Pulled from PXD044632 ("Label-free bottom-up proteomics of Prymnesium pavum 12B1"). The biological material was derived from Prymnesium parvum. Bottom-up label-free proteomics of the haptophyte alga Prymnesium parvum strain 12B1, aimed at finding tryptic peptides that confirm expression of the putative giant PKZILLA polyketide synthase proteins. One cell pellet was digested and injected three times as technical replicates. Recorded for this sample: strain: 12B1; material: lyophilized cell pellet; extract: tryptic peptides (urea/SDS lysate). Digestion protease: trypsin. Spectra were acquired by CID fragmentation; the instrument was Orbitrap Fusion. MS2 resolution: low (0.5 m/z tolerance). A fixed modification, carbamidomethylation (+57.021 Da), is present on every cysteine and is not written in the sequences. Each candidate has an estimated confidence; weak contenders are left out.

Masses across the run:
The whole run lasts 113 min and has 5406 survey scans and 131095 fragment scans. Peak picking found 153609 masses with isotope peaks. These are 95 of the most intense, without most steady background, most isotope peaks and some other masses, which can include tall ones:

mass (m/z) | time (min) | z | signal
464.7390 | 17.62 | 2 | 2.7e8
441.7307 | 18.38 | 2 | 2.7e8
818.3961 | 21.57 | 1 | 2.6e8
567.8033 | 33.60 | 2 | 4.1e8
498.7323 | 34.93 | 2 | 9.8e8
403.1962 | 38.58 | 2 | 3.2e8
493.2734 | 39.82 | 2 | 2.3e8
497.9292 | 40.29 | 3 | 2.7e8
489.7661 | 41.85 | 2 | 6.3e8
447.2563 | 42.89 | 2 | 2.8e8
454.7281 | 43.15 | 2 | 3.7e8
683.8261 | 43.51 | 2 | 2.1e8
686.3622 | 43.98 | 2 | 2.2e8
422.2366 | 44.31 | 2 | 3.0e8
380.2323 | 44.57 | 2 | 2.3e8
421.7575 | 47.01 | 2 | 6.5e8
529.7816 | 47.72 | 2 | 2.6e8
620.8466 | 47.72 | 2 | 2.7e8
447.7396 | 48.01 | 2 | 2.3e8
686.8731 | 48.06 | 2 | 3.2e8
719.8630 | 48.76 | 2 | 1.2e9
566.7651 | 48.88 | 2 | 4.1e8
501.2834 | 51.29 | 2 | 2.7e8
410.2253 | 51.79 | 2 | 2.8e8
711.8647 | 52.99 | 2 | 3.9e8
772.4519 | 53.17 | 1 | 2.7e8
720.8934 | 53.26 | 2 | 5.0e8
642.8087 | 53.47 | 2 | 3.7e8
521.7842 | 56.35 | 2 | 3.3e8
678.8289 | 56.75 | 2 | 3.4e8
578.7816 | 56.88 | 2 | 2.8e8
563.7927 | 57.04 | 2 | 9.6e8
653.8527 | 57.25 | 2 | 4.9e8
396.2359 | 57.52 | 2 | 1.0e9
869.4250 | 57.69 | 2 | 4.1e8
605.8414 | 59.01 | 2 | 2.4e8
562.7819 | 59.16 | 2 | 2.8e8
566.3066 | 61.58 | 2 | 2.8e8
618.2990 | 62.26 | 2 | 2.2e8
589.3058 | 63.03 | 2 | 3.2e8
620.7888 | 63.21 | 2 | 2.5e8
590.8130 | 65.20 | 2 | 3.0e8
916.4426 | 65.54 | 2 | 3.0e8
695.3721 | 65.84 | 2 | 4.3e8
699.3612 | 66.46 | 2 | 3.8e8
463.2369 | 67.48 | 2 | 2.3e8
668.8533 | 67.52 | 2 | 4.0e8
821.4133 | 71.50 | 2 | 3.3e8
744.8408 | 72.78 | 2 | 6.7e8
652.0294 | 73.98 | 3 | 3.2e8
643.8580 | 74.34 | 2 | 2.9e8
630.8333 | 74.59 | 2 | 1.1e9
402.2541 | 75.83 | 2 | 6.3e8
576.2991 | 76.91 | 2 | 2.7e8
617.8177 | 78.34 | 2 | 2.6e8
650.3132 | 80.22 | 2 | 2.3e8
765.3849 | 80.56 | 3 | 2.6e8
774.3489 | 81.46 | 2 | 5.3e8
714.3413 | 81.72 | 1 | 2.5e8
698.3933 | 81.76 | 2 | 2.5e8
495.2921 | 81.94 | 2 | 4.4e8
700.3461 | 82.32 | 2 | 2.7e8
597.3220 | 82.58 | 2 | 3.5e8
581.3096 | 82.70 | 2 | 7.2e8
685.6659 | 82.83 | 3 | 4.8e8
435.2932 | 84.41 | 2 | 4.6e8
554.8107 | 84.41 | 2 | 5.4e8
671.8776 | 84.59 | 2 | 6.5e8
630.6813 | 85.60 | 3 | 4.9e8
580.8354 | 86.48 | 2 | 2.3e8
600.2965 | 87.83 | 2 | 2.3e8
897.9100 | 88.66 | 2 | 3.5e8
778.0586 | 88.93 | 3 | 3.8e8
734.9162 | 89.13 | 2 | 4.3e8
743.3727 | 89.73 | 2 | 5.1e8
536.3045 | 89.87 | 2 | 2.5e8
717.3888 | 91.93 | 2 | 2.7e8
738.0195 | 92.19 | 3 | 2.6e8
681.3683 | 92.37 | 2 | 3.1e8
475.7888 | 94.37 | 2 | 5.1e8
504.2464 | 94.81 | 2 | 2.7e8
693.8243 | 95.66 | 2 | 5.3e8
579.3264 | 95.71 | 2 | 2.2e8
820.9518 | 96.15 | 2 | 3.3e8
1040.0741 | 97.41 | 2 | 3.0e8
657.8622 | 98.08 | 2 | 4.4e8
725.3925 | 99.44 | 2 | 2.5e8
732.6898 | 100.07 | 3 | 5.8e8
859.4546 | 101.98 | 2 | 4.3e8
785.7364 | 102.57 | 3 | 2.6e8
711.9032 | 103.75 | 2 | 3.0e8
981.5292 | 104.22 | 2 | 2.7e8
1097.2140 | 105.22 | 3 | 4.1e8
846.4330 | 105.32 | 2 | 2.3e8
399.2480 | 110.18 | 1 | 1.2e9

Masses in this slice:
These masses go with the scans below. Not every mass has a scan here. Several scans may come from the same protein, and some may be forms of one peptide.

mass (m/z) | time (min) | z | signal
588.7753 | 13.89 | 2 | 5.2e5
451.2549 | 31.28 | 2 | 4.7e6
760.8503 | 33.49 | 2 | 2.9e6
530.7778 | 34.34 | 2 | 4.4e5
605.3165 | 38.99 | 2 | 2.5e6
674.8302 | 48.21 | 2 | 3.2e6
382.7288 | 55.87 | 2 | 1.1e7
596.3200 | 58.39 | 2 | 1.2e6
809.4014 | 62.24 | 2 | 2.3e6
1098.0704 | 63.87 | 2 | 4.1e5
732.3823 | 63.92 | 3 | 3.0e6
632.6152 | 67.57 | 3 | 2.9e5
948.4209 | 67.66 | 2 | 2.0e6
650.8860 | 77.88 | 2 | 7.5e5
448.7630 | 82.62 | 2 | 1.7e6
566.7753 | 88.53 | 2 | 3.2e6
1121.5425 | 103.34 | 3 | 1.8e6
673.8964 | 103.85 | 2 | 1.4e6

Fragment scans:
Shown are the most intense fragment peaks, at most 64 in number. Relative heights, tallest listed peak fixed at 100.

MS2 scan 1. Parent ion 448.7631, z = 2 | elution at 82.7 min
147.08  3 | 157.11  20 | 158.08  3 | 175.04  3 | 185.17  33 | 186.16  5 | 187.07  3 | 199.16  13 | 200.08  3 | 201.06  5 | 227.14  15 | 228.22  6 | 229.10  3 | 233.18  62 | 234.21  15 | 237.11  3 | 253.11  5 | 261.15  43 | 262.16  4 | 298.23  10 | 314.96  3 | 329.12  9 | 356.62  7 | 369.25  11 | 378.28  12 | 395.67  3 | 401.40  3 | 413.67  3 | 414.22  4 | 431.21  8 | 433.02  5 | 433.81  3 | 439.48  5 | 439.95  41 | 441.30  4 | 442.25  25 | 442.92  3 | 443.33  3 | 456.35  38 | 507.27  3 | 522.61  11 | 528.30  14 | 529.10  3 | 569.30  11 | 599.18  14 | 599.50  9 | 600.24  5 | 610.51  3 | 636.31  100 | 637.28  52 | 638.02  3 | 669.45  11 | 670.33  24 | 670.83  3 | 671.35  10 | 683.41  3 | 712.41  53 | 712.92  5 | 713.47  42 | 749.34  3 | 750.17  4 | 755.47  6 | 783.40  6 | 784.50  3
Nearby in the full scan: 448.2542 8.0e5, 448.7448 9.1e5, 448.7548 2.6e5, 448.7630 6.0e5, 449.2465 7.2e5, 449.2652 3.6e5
Peak annotations:
ion	m/z
y1 +K	147.08
y4 +AFY	528.30
y5 +A	599.18
y6 +L	712.41
b2 +AL	185.17
b3 +L	298.23
b4 +A	369.25
b6-18	569.30
a2	157.11
precursor-18(2+)	439.95
Match: ALLAAFYK
Probability correct: 0.98
Other candidates: none

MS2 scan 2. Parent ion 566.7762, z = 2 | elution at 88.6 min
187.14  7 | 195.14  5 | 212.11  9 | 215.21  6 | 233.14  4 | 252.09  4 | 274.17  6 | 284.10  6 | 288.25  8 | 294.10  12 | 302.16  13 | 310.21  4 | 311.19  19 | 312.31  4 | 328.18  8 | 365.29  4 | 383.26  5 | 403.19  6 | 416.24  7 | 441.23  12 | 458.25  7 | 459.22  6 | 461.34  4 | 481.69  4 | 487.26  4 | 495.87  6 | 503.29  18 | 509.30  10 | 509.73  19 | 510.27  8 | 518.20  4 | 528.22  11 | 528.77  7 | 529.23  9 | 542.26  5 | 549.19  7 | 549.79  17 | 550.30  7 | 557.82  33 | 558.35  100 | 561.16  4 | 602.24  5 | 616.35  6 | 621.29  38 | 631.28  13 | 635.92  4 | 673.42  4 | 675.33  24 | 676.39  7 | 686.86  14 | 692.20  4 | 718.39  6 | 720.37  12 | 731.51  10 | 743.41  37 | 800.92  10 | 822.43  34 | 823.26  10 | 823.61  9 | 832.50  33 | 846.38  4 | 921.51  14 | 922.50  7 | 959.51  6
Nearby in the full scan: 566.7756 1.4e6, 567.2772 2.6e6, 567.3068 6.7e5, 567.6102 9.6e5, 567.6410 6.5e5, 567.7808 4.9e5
Peak annotations:
ion	m/z
y2 +YK	310.21
y3 +M	441.23
y4 +S	528.22
y5 +F	675.33
y6 +F	822.43
y7 +V	921.51
y7(2+)	461.34
y8(2+) +P	509.73
b2 +NP	212.11
b3 +V	311.19
b4 +F	458.25
b2-17	195.14
b3-17	294.10
precursor-18(2+)	557.82
y5 M+1	676.39
y6 M+1	823.26
y7 M+1	922.50
Match: NPVFFSMYK
Probability correct: 0.99
Other candidates: none

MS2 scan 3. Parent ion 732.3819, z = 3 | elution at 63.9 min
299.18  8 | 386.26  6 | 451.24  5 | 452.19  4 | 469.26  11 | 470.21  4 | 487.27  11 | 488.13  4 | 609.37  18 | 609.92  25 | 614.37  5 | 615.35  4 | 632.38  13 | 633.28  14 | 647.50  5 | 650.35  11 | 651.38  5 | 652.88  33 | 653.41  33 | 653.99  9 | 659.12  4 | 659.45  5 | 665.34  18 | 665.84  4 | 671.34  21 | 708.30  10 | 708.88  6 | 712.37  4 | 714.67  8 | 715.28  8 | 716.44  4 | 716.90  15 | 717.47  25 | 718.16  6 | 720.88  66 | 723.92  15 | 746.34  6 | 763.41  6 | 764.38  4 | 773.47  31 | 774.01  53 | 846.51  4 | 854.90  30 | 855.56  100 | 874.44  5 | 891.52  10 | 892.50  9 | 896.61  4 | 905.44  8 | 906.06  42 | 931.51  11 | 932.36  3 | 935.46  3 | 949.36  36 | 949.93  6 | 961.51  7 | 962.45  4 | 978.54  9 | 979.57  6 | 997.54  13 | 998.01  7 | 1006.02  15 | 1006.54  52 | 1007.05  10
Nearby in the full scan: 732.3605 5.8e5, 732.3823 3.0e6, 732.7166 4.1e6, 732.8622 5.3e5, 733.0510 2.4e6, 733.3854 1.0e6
Peak annotations:
ion	m/z
y12(2+)	609.37
y13(2+) +S	652.88
y14(2+) +Q	716.90
y15(2+) +L	773.47
y16(2+) +Y	854.90
y17(2+) +T	905.44
y18(2+) +S	949.36
y19(2+) +N	1006.02
y19(3+)	671.34
b3 +ALN	299.18
b4 +S	386.26
b5 +T	487.27
b7 +YL	763.41
b8 +Q	891.52
b9 +S	978.54
b5-18	469.26
b6-18	632.38
b7-17	746.34
b8-17	874.44
b9-17	961.51
b6-17 or y18(3+)	633.28
b6 or b12(2+)	650.35
b5 M+1	488.13
b7 M+1	764.38
b9-17 M+1	962.45
b9 M+1	979.57
Match: ALNSTYLQSPSHPVGQSLPAK
Probability correct: 0.90
Other candidates: none

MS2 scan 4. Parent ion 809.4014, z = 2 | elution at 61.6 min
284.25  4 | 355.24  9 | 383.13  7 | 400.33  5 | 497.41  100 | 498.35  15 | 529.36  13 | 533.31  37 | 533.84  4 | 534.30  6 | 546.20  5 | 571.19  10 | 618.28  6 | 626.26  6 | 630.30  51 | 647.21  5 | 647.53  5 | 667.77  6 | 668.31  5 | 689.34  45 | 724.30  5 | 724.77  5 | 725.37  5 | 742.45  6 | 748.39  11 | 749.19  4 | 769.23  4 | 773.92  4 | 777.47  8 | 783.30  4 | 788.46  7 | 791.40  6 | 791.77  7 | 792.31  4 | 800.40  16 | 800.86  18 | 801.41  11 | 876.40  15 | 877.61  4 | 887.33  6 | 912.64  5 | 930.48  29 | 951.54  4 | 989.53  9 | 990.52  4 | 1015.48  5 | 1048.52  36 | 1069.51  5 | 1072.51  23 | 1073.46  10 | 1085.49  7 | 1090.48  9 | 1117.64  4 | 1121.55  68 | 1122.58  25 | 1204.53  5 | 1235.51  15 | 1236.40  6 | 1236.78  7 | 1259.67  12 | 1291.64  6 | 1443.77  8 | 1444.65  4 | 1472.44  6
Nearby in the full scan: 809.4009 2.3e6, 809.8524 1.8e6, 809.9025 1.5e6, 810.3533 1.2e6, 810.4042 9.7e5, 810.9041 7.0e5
Peak annotations: none made
Match: unidentified

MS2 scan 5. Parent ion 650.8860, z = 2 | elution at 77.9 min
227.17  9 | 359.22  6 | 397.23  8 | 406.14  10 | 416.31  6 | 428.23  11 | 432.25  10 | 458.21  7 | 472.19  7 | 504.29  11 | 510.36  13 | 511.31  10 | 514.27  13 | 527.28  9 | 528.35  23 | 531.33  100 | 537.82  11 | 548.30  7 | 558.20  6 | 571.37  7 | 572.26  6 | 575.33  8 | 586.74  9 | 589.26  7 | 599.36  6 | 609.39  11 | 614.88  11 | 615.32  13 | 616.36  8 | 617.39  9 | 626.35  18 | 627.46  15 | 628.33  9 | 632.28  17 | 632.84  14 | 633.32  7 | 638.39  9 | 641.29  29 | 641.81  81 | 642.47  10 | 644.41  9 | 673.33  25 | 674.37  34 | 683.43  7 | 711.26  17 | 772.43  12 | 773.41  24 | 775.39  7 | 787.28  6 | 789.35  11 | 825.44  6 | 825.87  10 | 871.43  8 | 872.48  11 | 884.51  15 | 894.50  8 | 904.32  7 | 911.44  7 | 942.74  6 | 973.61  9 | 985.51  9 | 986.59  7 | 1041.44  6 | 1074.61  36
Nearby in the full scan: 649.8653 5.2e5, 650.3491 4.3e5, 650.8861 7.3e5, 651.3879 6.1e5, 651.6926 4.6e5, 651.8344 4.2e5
Peak annotations:
ion	m/z
y3 +VIK	359.22
y4 +V	458.21
y7 +TEV	787.28
y9 +GE	973.61
y10 +T	1074.61
y10(2+)	537.82
b2 +LL	227.17
b5 +TGE	514.27
b6 +T	615.32
b9 +EVV	942.74
b10 +V	1041.44
b8-18	825.44
precursor-18(2+)	641.81
Match: LLTGETEVVVIK
Probability correct: 0.99
Other candidates: none

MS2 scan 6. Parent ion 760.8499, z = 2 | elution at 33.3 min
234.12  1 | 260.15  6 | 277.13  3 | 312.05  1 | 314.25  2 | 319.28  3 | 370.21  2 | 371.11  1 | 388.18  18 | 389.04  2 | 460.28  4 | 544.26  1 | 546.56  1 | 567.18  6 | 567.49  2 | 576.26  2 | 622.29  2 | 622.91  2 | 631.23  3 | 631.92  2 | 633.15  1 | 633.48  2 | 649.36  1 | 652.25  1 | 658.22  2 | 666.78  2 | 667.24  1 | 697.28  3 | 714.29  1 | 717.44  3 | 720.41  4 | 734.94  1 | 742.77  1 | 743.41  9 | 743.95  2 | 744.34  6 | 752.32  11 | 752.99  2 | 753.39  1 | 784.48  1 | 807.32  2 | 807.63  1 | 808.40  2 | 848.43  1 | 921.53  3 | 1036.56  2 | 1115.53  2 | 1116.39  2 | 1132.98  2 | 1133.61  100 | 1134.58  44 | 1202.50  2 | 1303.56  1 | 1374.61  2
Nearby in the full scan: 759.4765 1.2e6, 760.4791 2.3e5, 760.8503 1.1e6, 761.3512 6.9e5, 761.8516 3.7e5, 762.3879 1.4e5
Peak annotations:
ion	m/z
y3 +TAK	319.28
y7	720.41
y9 +NS	921.53
y10 +D	1036.56
y11 +P	1133.61
y11(2+)	567.18
y12(2+) +Q	631.23
y13(2+) +A	666.78
b3 +GMA	260.15
b4 +Q	388.18
b14	1374.61
y11-18	1115.53
b7-17	697.28
b4 M+1	389.04
y11-18 M+1	1116.39
y11 M+1	1134.58
Match: GMAQPDNSSSNLTAK
Probability correct: 0.99
Other candidates: none

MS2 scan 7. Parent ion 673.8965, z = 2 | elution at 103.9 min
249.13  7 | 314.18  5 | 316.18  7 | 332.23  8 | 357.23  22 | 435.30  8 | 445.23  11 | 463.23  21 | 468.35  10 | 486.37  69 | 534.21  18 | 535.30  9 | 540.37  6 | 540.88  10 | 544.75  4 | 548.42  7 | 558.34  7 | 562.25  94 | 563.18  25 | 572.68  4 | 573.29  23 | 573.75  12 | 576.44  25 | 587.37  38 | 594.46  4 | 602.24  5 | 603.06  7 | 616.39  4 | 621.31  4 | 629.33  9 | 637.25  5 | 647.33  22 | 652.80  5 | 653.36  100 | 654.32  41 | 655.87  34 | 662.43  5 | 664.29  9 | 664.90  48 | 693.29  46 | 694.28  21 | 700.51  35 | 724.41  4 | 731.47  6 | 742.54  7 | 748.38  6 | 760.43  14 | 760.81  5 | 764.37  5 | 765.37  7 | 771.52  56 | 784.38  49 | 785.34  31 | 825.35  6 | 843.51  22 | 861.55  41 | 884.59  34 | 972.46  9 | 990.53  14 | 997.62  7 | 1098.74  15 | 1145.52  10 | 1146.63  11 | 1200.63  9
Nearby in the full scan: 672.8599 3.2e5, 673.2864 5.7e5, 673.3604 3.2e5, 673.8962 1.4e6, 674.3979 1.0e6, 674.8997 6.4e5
Peak annotations:
ion	m/z
y3 +PLK	357.23
y4 +E	486.37
y5 +T	587.37
y6 +L	700.51
y7 +A	771.52
y8 +I	884.59
y9 +L	997.62
y10 +T	1098.74
b2 +FT	249.13
b4 +TL	463.23
b5 +I	576.44
b6 +A	647.33
b7 +L	760.43
b8 +T	861.55
b9 +E	990.53
b11 +PL	1200.63
y4-18	468.35
y10-18(2+)	540.88
b3-18	332.23
b4-18	445.23
b5-18	558.34
b6-18	629.33
b7-18	742.54
b8-18	843.51
a4	435.30
a5	548.42
precursor-18(2+)	664.90
Match: FTTLIALTEPLK
Probability correct: 0.99
Other candidates: none

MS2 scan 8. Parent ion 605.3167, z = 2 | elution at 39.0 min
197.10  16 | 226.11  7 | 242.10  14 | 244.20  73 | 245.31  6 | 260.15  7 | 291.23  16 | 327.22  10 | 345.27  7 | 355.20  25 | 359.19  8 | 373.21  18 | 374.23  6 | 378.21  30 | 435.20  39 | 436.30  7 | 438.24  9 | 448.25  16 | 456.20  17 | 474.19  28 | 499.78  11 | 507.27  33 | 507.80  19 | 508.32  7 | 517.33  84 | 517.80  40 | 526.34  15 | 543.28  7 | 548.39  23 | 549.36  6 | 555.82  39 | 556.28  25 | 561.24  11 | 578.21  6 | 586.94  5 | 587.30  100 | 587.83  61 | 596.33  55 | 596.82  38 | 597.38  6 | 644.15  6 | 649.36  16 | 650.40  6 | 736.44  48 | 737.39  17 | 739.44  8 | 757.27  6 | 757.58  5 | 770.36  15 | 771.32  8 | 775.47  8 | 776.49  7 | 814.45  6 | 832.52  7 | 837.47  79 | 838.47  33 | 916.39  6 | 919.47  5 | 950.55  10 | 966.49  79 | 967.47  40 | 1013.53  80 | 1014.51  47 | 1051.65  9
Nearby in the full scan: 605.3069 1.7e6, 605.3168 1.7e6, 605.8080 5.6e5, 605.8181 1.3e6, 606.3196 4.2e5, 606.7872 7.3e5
Peak annotations:
ion	m/z
y3 +SGK	291.23
y4 +S	378.21
y5 +G	435.20
y6 +L	548.39
y7 +T	649.36
y8 +S	736.44
y9 +T	837.47
y10 +I	950.55
y11 +T	1051.65
y11(2+)	526.34
b3 +AST	260.15
b4 +I	373.21
b5 +T	474.19
b6 +S	561.24
b8 +TL	775.47
b9 +G	832.52
b10 +S	919.47
b3-18	242.10
b4-18	355.20
b5-18	456.20
b6-18	543.28
b9-18	814.45
a4	345.27
precursor-18(2+)	596.33
b4 M+1	374.23
y5 M+1	436.30
y6 M+1	549.36
y7 M+1	650.40
y8 M+1	737.39
y9 M+1	838.47
Match: ASTITSTLGSSGK
Probability correct: 0.99
Other candidates: none

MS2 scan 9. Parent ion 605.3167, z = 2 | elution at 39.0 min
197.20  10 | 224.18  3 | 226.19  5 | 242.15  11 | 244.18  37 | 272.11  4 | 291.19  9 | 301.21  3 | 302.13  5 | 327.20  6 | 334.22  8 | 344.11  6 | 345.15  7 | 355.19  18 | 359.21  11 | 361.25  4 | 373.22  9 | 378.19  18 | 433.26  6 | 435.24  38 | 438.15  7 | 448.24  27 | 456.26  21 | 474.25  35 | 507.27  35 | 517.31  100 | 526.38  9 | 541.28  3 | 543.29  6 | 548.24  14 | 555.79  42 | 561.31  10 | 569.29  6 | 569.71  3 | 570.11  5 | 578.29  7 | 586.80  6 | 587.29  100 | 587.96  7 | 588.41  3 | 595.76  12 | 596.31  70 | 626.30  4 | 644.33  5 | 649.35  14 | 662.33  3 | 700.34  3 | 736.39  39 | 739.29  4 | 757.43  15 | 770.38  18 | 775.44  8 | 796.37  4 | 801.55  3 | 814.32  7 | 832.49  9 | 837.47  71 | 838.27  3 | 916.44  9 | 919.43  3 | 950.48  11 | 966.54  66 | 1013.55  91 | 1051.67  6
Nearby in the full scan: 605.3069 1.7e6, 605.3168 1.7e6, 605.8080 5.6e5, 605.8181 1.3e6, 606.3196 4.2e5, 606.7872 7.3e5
The same precursor as scan 8 and at about the same time. Shared peaks include that scan's y5, y6, y7, y8, y9, y10, y11 and y11(2+).
Peak annotations:
ion	m/z
y3 +SGK	291.19
y4 +S	378.19
y5 +G	435.24
y6 +L	548.24
y7 +T	649.35
y8 +S	736.39
y9 +T	837.47
y10 +I	950.48
y11 +T	1051.67
y11(2+)	526.38
b4	373.22
b5 +T	474.25
b6 +S	561.31
b7 +T	662.33
b8 +L	775.44
b9 +G	832.49
b10 +S	919.43
y4-17	361.25
b3-18	242.15
b4-18	355.19
b5-18	456.26
b6-18	543.29
b7-18	644.33
b8-18	757.43
a4	345.15
precursor-18(2+)	596.31
y9 M+1	838.27
Match: ASTITSTLGSSGK
Probability correct: 0.99
Other candidates: none

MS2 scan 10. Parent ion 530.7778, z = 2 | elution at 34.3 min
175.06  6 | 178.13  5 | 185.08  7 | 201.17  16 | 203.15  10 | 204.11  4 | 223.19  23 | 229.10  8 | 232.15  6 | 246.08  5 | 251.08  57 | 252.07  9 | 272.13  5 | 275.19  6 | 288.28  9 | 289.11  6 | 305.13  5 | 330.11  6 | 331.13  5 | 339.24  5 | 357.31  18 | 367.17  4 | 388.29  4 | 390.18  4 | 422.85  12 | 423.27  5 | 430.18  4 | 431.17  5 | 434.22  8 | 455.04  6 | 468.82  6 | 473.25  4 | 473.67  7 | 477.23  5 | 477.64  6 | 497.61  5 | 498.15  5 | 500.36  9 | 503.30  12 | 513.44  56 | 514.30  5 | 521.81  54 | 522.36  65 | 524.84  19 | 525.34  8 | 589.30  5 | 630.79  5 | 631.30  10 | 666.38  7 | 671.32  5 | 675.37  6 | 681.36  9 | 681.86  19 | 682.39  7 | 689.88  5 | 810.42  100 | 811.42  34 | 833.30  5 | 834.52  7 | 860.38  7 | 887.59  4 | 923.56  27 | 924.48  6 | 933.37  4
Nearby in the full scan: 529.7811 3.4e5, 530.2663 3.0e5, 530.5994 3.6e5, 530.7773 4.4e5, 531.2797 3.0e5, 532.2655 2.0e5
Peak annotations:
ion	m/z
y1 +R	175.06
y3 +TN	390.18
y4 +L	503.30
y5 +Y	666.38
y7 +GS	810.42
y8 +L	923.56
b2 +HL	251.08
b6	671.32
y2-17	272.13
a2	223.19
a4	367.17
precursor-18(2+)	521.81
y7 M+1	811.42
y8 M+1	924.48
Match: HLGSYLTNR
Probability correct: 0.99
Other candidates: none

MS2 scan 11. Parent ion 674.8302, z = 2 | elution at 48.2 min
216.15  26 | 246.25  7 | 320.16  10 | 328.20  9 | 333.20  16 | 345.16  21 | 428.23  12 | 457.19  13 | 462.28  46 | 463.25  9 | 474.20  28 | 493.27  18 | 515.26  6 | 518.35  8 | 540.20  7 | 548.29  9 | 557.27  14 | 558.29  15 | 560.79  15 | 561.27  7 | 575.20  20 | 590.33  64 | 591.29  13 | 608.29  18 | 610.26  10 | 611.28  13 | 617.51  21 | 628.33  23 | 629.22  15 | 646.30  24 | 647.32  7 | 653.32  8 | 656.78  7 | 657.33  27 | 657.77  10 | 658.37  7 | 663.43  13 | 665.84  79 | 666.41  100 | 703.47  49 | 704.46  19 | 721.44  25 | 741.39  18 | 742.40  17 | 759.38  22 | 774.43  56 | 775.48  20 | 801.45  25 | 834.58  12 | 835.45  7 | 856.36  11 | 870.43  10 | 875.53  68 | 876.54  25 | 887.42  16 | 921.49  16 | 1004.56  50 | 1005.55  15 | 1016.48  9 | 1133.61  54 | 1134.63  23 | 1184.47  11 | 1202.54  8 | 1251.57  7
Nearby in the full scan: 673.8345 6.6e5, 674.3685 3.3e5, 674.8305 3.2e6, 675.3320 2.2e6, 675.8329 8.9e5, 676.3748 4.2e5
Peak annotations:
ion	m/z
y2 +VK	246.25
y3 +S	333.20
y4 +E	462.28
y5 +Q	590.33
y6 +L	703.47
y7 +A	774.43
y8 +T	875.53
y9 +E	1004.56
y10 +E	1133.61
b2 +TN	216.15
b3 +E	345.16
b4 +E	474.20
b5 +T	575.20
b6 +A	646.30
b7 +L	759.38
b8 +Q	887.42
b9 +E	1016.48
b11 +SV	1202.54
b3-17	328.20
b4-17	457.19
b5-18	557.27
b6-18	628.33
b7-18	741.39
b8-17	870.43
b11-18	1184.47
b5-17 or y10-18(2+)	558.29
precursor-18(2+)	665.84
y4 M+1	463.25
y5 M+1	591.29
b6 M+1	647.32
y6 M+1	704.46
y7 M+1	775.48
y8 M+1	876.54
y9 M+1	1005.55
y10 M+1	1134.63
Match: TNEETALQESVK
Probability correct: 0.99
Other candidates: none

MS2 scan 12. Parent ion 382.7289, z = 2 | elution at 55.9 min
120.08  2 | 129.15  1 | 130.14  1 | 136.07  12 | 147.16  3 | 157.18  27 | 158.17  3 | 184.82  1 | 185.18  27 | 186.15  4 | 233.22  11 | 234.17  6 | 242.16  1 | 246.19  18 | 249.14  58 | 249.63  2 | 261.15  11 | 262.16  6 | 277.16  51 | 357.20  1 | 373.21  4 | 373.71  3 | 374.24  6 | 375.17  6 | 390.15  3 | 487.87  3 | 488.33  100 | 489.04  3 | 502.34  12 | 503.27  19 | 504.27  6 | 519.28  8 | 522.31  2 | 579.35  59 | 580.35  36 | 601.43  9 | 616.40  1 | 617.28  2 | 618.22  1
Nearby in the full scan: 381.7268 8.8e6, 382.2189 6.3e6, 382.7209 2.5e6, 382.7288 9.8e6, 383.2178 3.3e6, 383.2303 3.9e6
Peak annotations: none made
Match: unidentified

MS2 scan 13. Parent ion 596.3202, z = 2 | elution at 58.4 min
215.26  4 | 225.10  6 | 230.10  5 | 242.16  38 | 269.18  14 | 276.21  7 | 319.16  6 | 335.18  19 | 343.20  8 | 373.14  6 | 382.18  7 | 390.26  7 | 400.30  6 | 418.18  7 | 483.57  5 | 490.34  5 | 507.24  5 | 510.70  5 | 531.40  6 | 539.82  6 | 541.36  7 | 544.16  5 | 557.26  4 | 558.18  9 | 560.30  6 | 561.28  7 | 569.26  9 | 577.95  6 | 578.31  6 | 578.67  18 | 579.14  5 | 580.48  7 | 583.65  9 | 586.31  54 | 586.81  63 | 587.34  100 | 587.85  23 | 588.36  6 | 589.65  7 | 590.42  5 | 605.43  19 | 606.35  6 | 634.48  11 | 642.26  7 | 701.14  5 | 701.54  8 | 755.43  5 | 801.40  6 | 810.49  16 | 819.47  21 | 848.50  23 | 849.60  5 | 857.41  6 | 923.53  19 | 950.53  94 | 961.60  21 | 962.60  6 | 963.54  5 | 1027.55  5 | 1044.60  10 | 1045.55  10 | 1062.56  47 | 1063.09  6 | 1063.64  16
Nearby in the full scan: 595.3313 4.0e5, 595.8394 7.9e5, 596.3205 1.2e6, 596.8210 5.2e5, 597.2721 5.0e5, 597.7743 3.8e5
Peak annotations:
ion	m/z
y3 +TSK	335.18
y6 +SVL	634.48
y8 +GQ	819.47
y9 +M	950.53
y10(2+) +Q	539.82
b2 +LQ	242.16
b3 +M	373.14
b5 +GQ	558.18
b8 +SVL	857.41
b10 +TS	1045.55
y8-18	801.40
b2-17	225.10
b10-18	1027.55
precursor-18(2+)	587.34
Match: LQMGQSVLTSK
Probability correct: 0.99
Other candidates: none

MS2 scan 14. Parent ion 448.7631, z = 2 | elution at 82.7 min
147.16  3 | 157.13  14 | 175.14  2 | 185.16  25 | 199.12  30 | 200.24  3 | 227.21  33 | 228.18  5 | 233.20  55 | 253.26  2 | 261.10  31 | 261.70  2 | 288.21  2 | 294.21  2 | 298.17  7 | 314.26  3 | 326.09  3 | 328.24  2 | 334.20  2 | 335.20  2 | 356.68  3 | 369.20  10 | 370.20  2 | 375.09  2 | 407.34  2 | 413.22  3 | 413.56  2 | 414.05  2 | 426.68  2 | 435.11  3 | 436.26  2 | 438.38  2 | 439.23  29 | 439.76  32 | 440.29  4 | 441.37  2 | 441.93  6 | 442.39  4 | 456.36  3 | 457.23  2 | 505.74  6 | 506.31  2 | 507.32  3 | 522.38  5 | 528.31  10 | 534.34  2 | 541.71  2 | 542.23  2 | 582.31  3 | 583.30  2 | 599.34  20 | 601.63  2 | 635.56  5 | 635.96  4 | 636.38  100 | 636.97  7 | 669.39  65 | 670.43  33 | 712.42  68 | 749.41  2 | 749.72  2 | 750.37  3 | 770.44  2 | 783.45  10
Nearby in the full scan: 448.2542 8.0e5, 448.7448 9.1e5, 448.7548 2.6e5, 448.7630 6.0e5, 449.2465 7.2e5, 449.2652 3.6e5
The same precursor as scan 1 and at about the same time. The peaks in common include scan 1's b2, b3, b4, y1, y4, y5 and y6.
Peak annotations:
ion	m/z
y1 +K	147.16
y3 +FY	457.23
y4 +A	528.31
y5 +A	599.34
y6 +L	712.42
y6(2+)	356.68
y7(2+) +L	413.22
b2 +AL	185.16
b3 +L	298.17
b4 +A	369.20
b7 +AFY	750.37
y3-18	439.23
y5-17	582.31
a2	157.13
precursor-18(2+)	439.76
b4 M+1	370.20
Match: ALLAAFYK
Probability correct: 0.99
Other candidates: none

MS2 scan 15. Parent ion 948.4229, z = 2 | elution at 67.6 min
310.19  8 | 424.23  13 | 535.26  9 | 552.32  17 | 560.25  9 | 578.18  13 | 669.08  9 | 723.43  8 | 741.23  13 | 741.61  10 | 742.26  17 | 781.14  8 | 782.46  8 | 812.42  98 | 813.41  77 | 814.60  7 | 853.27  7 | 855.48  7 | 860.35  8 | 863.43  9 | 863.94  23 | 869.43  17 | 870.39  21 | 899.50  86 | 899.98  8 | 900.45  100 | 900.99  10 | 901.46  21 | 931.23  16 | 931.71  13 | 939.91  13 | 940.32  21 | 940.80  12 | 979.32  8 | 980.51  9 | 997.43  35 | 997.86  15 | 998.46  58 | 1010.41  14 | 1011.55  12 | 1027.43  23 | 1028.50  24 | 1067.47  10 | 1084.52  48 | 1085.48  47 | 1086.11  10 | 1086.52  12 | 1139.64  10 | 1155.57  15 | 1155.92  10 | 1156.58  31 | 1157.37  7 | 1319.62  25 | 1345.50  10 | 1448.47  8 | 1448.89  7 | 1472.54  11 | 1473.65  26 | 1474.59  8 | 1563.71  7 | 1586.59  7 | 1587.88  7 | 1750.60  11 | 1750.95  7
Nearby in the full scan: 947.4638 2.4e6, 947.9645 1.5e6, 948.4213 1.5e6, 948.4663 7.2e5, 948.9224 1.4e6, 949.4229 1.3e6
Peak annotations:
ion	m/z
y2 +YK	310.19
y3 +N	424.23
y4 +Q	552.32
y6 +PY	812.42
y7 +S	899.50
y8 +Q	1027.43
y9 +Q	1155.57
y13(2+)	863.43
b6	741.23
b7 +Q	869.43
b8 +Q	997.43
b9 +S	1084.52
b12 +PYQ	1472.54
b13 +N	1586.59
y4-17	535.26
y8-17	1010.41
b5-18	560.25
b6-18	723.43
b8-18	979.32
b8-17	980.51
b9-17	1067.47
b5 or y9(2+)	578.18
Match: AVYDEYQQSPYQNYK
Probability correct: 0.99
Other candidates: none

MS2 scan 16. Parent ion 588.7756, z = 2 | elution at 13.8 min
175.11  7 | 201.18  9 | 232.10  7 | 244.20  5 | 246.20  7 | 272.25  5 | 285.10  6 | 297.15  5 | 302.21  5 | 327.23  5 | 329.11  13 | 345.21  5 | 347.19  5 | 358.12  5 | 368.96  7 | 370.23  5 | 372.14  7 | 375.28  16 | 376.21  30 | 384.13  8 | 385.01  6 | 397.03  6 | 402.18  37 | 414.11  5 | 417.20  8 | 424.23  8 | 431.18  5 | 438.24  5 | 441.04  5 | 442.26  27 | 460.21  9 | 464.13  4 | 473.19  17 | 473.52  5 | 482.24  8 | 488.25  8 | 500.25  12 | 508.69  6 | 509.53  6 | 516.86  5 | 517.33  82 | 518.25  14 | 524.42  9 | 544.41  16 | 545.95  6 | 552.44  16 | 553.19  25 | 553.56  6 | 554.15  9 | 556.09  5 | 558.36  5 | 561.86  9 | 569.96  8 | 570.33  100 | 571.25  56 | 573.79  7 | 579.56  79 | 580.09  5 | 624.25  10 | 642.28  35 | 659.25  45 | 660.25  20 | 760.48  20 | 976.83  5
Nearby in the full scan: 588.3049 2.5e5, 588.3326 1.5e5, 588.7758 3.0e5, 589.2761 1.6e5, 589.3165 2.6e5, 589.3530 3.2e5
Peak annotations:
ion	m/z
y1 +R	175.11
y2 +A	246.20
y5 +PSS	517.33
y7 +AA	659.25
y8 +T	760.48
y11(2+) +ADT	524.42
b2 +EA	201.18
b4 +DT	417.20
b5 +T	518.25
b7-18	642.28
b5-18 or y5-17	500.25
precursor-18(2+)	579.56
Match: EADTTAAPSSAR
Probability correct: 0.99
Other candidates: none

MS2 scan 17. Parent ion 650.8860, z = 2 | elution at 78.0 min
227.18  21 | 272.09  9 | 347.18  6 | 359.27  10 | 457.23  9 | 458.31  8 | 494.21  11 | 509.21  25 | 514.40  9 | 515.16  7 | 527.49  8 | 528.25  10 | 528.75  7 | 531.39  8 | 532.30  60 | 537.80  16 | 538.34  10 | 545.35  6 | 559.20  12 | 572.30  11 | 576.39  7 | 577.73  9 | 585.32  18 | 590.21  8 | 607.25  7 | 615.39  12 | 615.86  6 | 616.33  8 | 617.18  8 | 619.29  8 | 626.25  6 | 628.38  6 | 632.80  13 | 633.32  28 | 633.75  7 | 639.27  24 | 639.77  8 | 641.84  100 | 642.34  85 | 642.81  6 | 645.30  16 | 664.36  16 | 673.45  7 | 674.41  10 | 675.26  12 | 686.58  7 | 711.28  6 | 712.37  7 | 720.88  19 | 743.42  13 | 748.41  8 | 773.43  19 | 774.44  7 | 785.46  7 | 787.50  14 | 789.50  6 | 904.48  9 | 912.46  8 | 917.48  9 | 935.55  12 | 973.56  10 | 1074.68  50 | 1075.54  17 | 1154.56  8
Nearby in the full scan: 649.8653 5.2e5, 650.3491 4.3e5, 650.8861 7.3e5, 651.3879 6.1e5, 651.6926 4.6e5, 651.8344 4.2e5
Same precursor as scan 5 and at about the same time. The peaks in common include scan 5's b5, b6, y3, y4, y7, y9, y10 and y10(2+).
Peak annotations:
ion	m/z
y3 +VIK	359.27
y4 +V	458.31
y6 +EV	686.58
y7 +T	787.50
y9 +GE	973.56
y10 +T	1074.68
y10(2+)	537.80
b2 +LL	227.18
b5 +TGE	514.40
b6 +T	615.39
b11	1154.56
precursor-18(2+)	641.84
y10 M+1	1075.54
Match: LLTGETEVVVIK
Probability correct: 0.99
Other candidates: none

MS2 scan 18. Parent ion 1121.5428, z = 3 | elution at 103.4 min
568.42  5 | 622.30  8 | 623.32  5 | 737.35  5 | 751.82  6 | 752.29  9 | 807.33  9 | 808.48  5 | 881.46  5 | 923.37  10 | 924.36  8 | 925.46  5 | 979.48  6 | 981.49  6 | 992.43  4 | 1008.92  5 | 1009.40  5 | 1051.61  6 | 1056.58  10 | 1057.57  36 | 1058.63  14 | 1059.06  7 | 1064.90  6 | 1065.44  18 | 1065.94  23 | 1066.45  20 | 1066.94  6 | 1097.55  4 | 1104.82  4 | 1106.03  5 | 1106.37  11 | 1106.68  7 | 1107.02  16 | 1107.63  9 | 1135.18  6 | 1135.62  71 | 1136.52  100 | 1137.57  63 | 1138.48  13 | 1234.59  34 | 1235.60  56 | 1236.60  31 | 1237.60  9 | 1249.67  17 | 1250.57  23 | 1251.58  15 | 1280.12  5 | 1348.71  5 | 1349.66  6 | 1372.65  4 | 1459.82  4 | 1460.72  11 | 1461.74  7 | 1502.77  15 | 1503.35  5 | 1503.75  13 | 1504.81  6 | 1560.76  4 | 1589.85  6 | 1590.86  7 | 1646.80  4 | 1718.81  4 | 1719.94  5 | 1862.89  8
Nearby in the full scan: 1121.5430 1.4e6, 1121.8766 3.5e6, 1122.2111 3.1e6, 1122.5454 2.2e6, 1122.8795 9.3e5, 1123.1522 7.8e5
Peak annotations:
ion	m/z
y5	622.30
y6 +D	737.35
y7 +W	923.37
y9 +PD	1135.62
y9(2+)	568.42
y10 +V	1234.59
y19(2+)	1057.57
y22(2+) +QEQ	1250.57
b7	807.33
b9 +GQ	992.43
b11 +EQ	1249.67
b13 +PI	1459.82
b20(2+)	1065.44
b21-17(2+)	1106.37
b7 M+1	808.48
Match: LQHISLDGQEQPIEESGPGIVPDWDYVNAR
Probability correct: 0.90
Other candidates: none

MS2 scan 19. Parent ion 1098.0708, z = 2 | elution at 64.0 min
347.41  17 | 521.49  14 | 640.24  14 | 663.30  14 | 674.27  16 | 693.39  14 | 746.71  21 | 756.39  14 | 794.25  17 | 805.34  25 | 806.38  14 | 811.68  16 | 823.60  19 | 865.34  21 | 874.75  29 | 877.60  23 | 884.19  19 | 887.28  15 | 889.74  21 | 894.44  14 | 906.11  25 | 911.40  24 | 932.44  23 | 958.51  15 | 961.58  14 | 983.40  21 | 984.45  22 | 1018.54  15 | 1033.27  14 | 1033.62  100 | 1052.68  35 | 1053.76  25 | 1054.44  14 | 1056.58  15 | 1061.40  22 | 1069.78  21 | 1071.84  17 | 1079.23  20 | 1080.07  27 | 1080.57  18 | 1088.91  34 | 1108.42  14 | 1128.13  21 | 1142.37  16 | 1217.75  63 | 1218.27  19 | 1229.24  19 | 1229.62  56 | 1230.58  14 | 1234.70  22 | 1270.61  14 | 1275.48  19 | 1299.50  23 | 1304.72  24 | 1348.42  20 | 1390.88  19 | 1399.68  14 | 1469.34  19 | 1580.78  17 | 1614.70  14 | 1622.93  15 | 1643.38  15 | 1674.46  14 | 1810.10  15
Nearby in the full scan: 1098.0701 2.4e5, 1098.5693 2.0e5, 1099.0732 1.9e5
Peak annotations:
ion	m/z
y10	1033.62
y12 +PS	1217.75
y13 +S	1304.72
y17	1810.10
b12	1299.50
b9-17	961.58
precursor-18(2+)	1088.91
Match: ALNSTYLQSPSHPVGQSLPAK
Probability correct: 0.90
Other candidates: none

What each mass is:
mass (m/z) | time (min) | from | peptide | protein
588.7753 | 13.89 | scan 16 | EADTTAAPSSAR | Altered inheritance of mitochondria protein 24, mitochondrial (A0AB34IB98)
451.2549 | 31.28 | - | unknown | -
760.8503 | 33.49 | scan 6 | GMAQPDNSSSNLTAK | cGMP-dependent protein kinase (A0AB34IWC7)
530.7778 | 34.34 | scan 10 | HLGSYLTNR | cGMP-dependent protein kinase (A0AB34IWC7)
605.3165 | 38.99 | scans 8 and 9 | ASTITSTLGSSGK | cGMP-dependent protein kinase (A0AB34IWC7)
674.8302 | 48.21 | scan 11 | TNEETALQESVK | cGMP-dependent protein kinase (A0AB34IWC7)
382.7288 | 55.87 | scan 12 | unknown | -
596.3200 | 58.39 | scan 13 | LQMGQSVLTSK | Altered inheritance of mitochondria protein 24, mitochondrial (A0AB34IB98)
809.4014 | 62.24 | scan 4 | unknown | -
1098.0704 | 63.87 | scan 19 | ALNSTYLQSPSHPVGQSLPAK | cGMP-dependent protein kinase (A0AB34IWC7)
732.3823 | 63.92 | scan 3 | ALNSTYLQSPSHPVGQSLPAK | cGMP-dependent protein kinase (A0AB34IWC7)
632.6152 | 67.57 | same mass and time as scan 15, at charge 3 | AVYDEYQQSPYQNYK | cGMP-dependent protein kinase (A0AB34IWC7)
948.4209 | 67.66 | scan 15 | AVYDEYQQSPYQNYK | cGMP-dependent protein kinase (A0AB34IWC7)
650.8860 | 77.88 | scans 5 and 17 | LLTGETEVVVIK | Altered inheritance of mitochondria protein 24, mitochondrial (A0AB34IB98)
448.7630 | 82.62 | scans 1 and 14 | ALLAAFYK | cGMP-dependent protein kinase (A0AB34IWC7)
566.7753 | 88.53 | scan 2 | NPVFFSMYK | cGMP-dependent protein kinase (A0AB34IWC7)
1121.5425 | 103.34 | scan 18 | LQHISLDGQEQPIEESGPGIVPDWDYVNAR | cGMP-dependent protein kinase (A0AB34IWC7)
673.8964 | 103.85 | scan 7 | FTTLIALTEPLK | Altered inheritance of mitochondria protein 24, mitochondrial (A0AB34IB98)

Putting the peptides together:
- Scans 1, 2, 3, 6, 8, 9, 10, 11, 14, 15, 18 and 19: 9 peptides of cGMP-dependent protein kinase (AB1Y20_004372, A0AB34IWC7). These scans cover residues 185-199, 393-404, 442-471, 498-506, 544-564 and 920-964 of its 967 residues.
- Scans 5, 7, 13, 16 and 17: 4 peptides of Altered inheritance of mitochondria protein 24, mitochondrial (AB1Y20_014598, A0AB34IB98). These scans cover residues 82-93, 181-192, 199-209 and 240-251 of its 437 residues.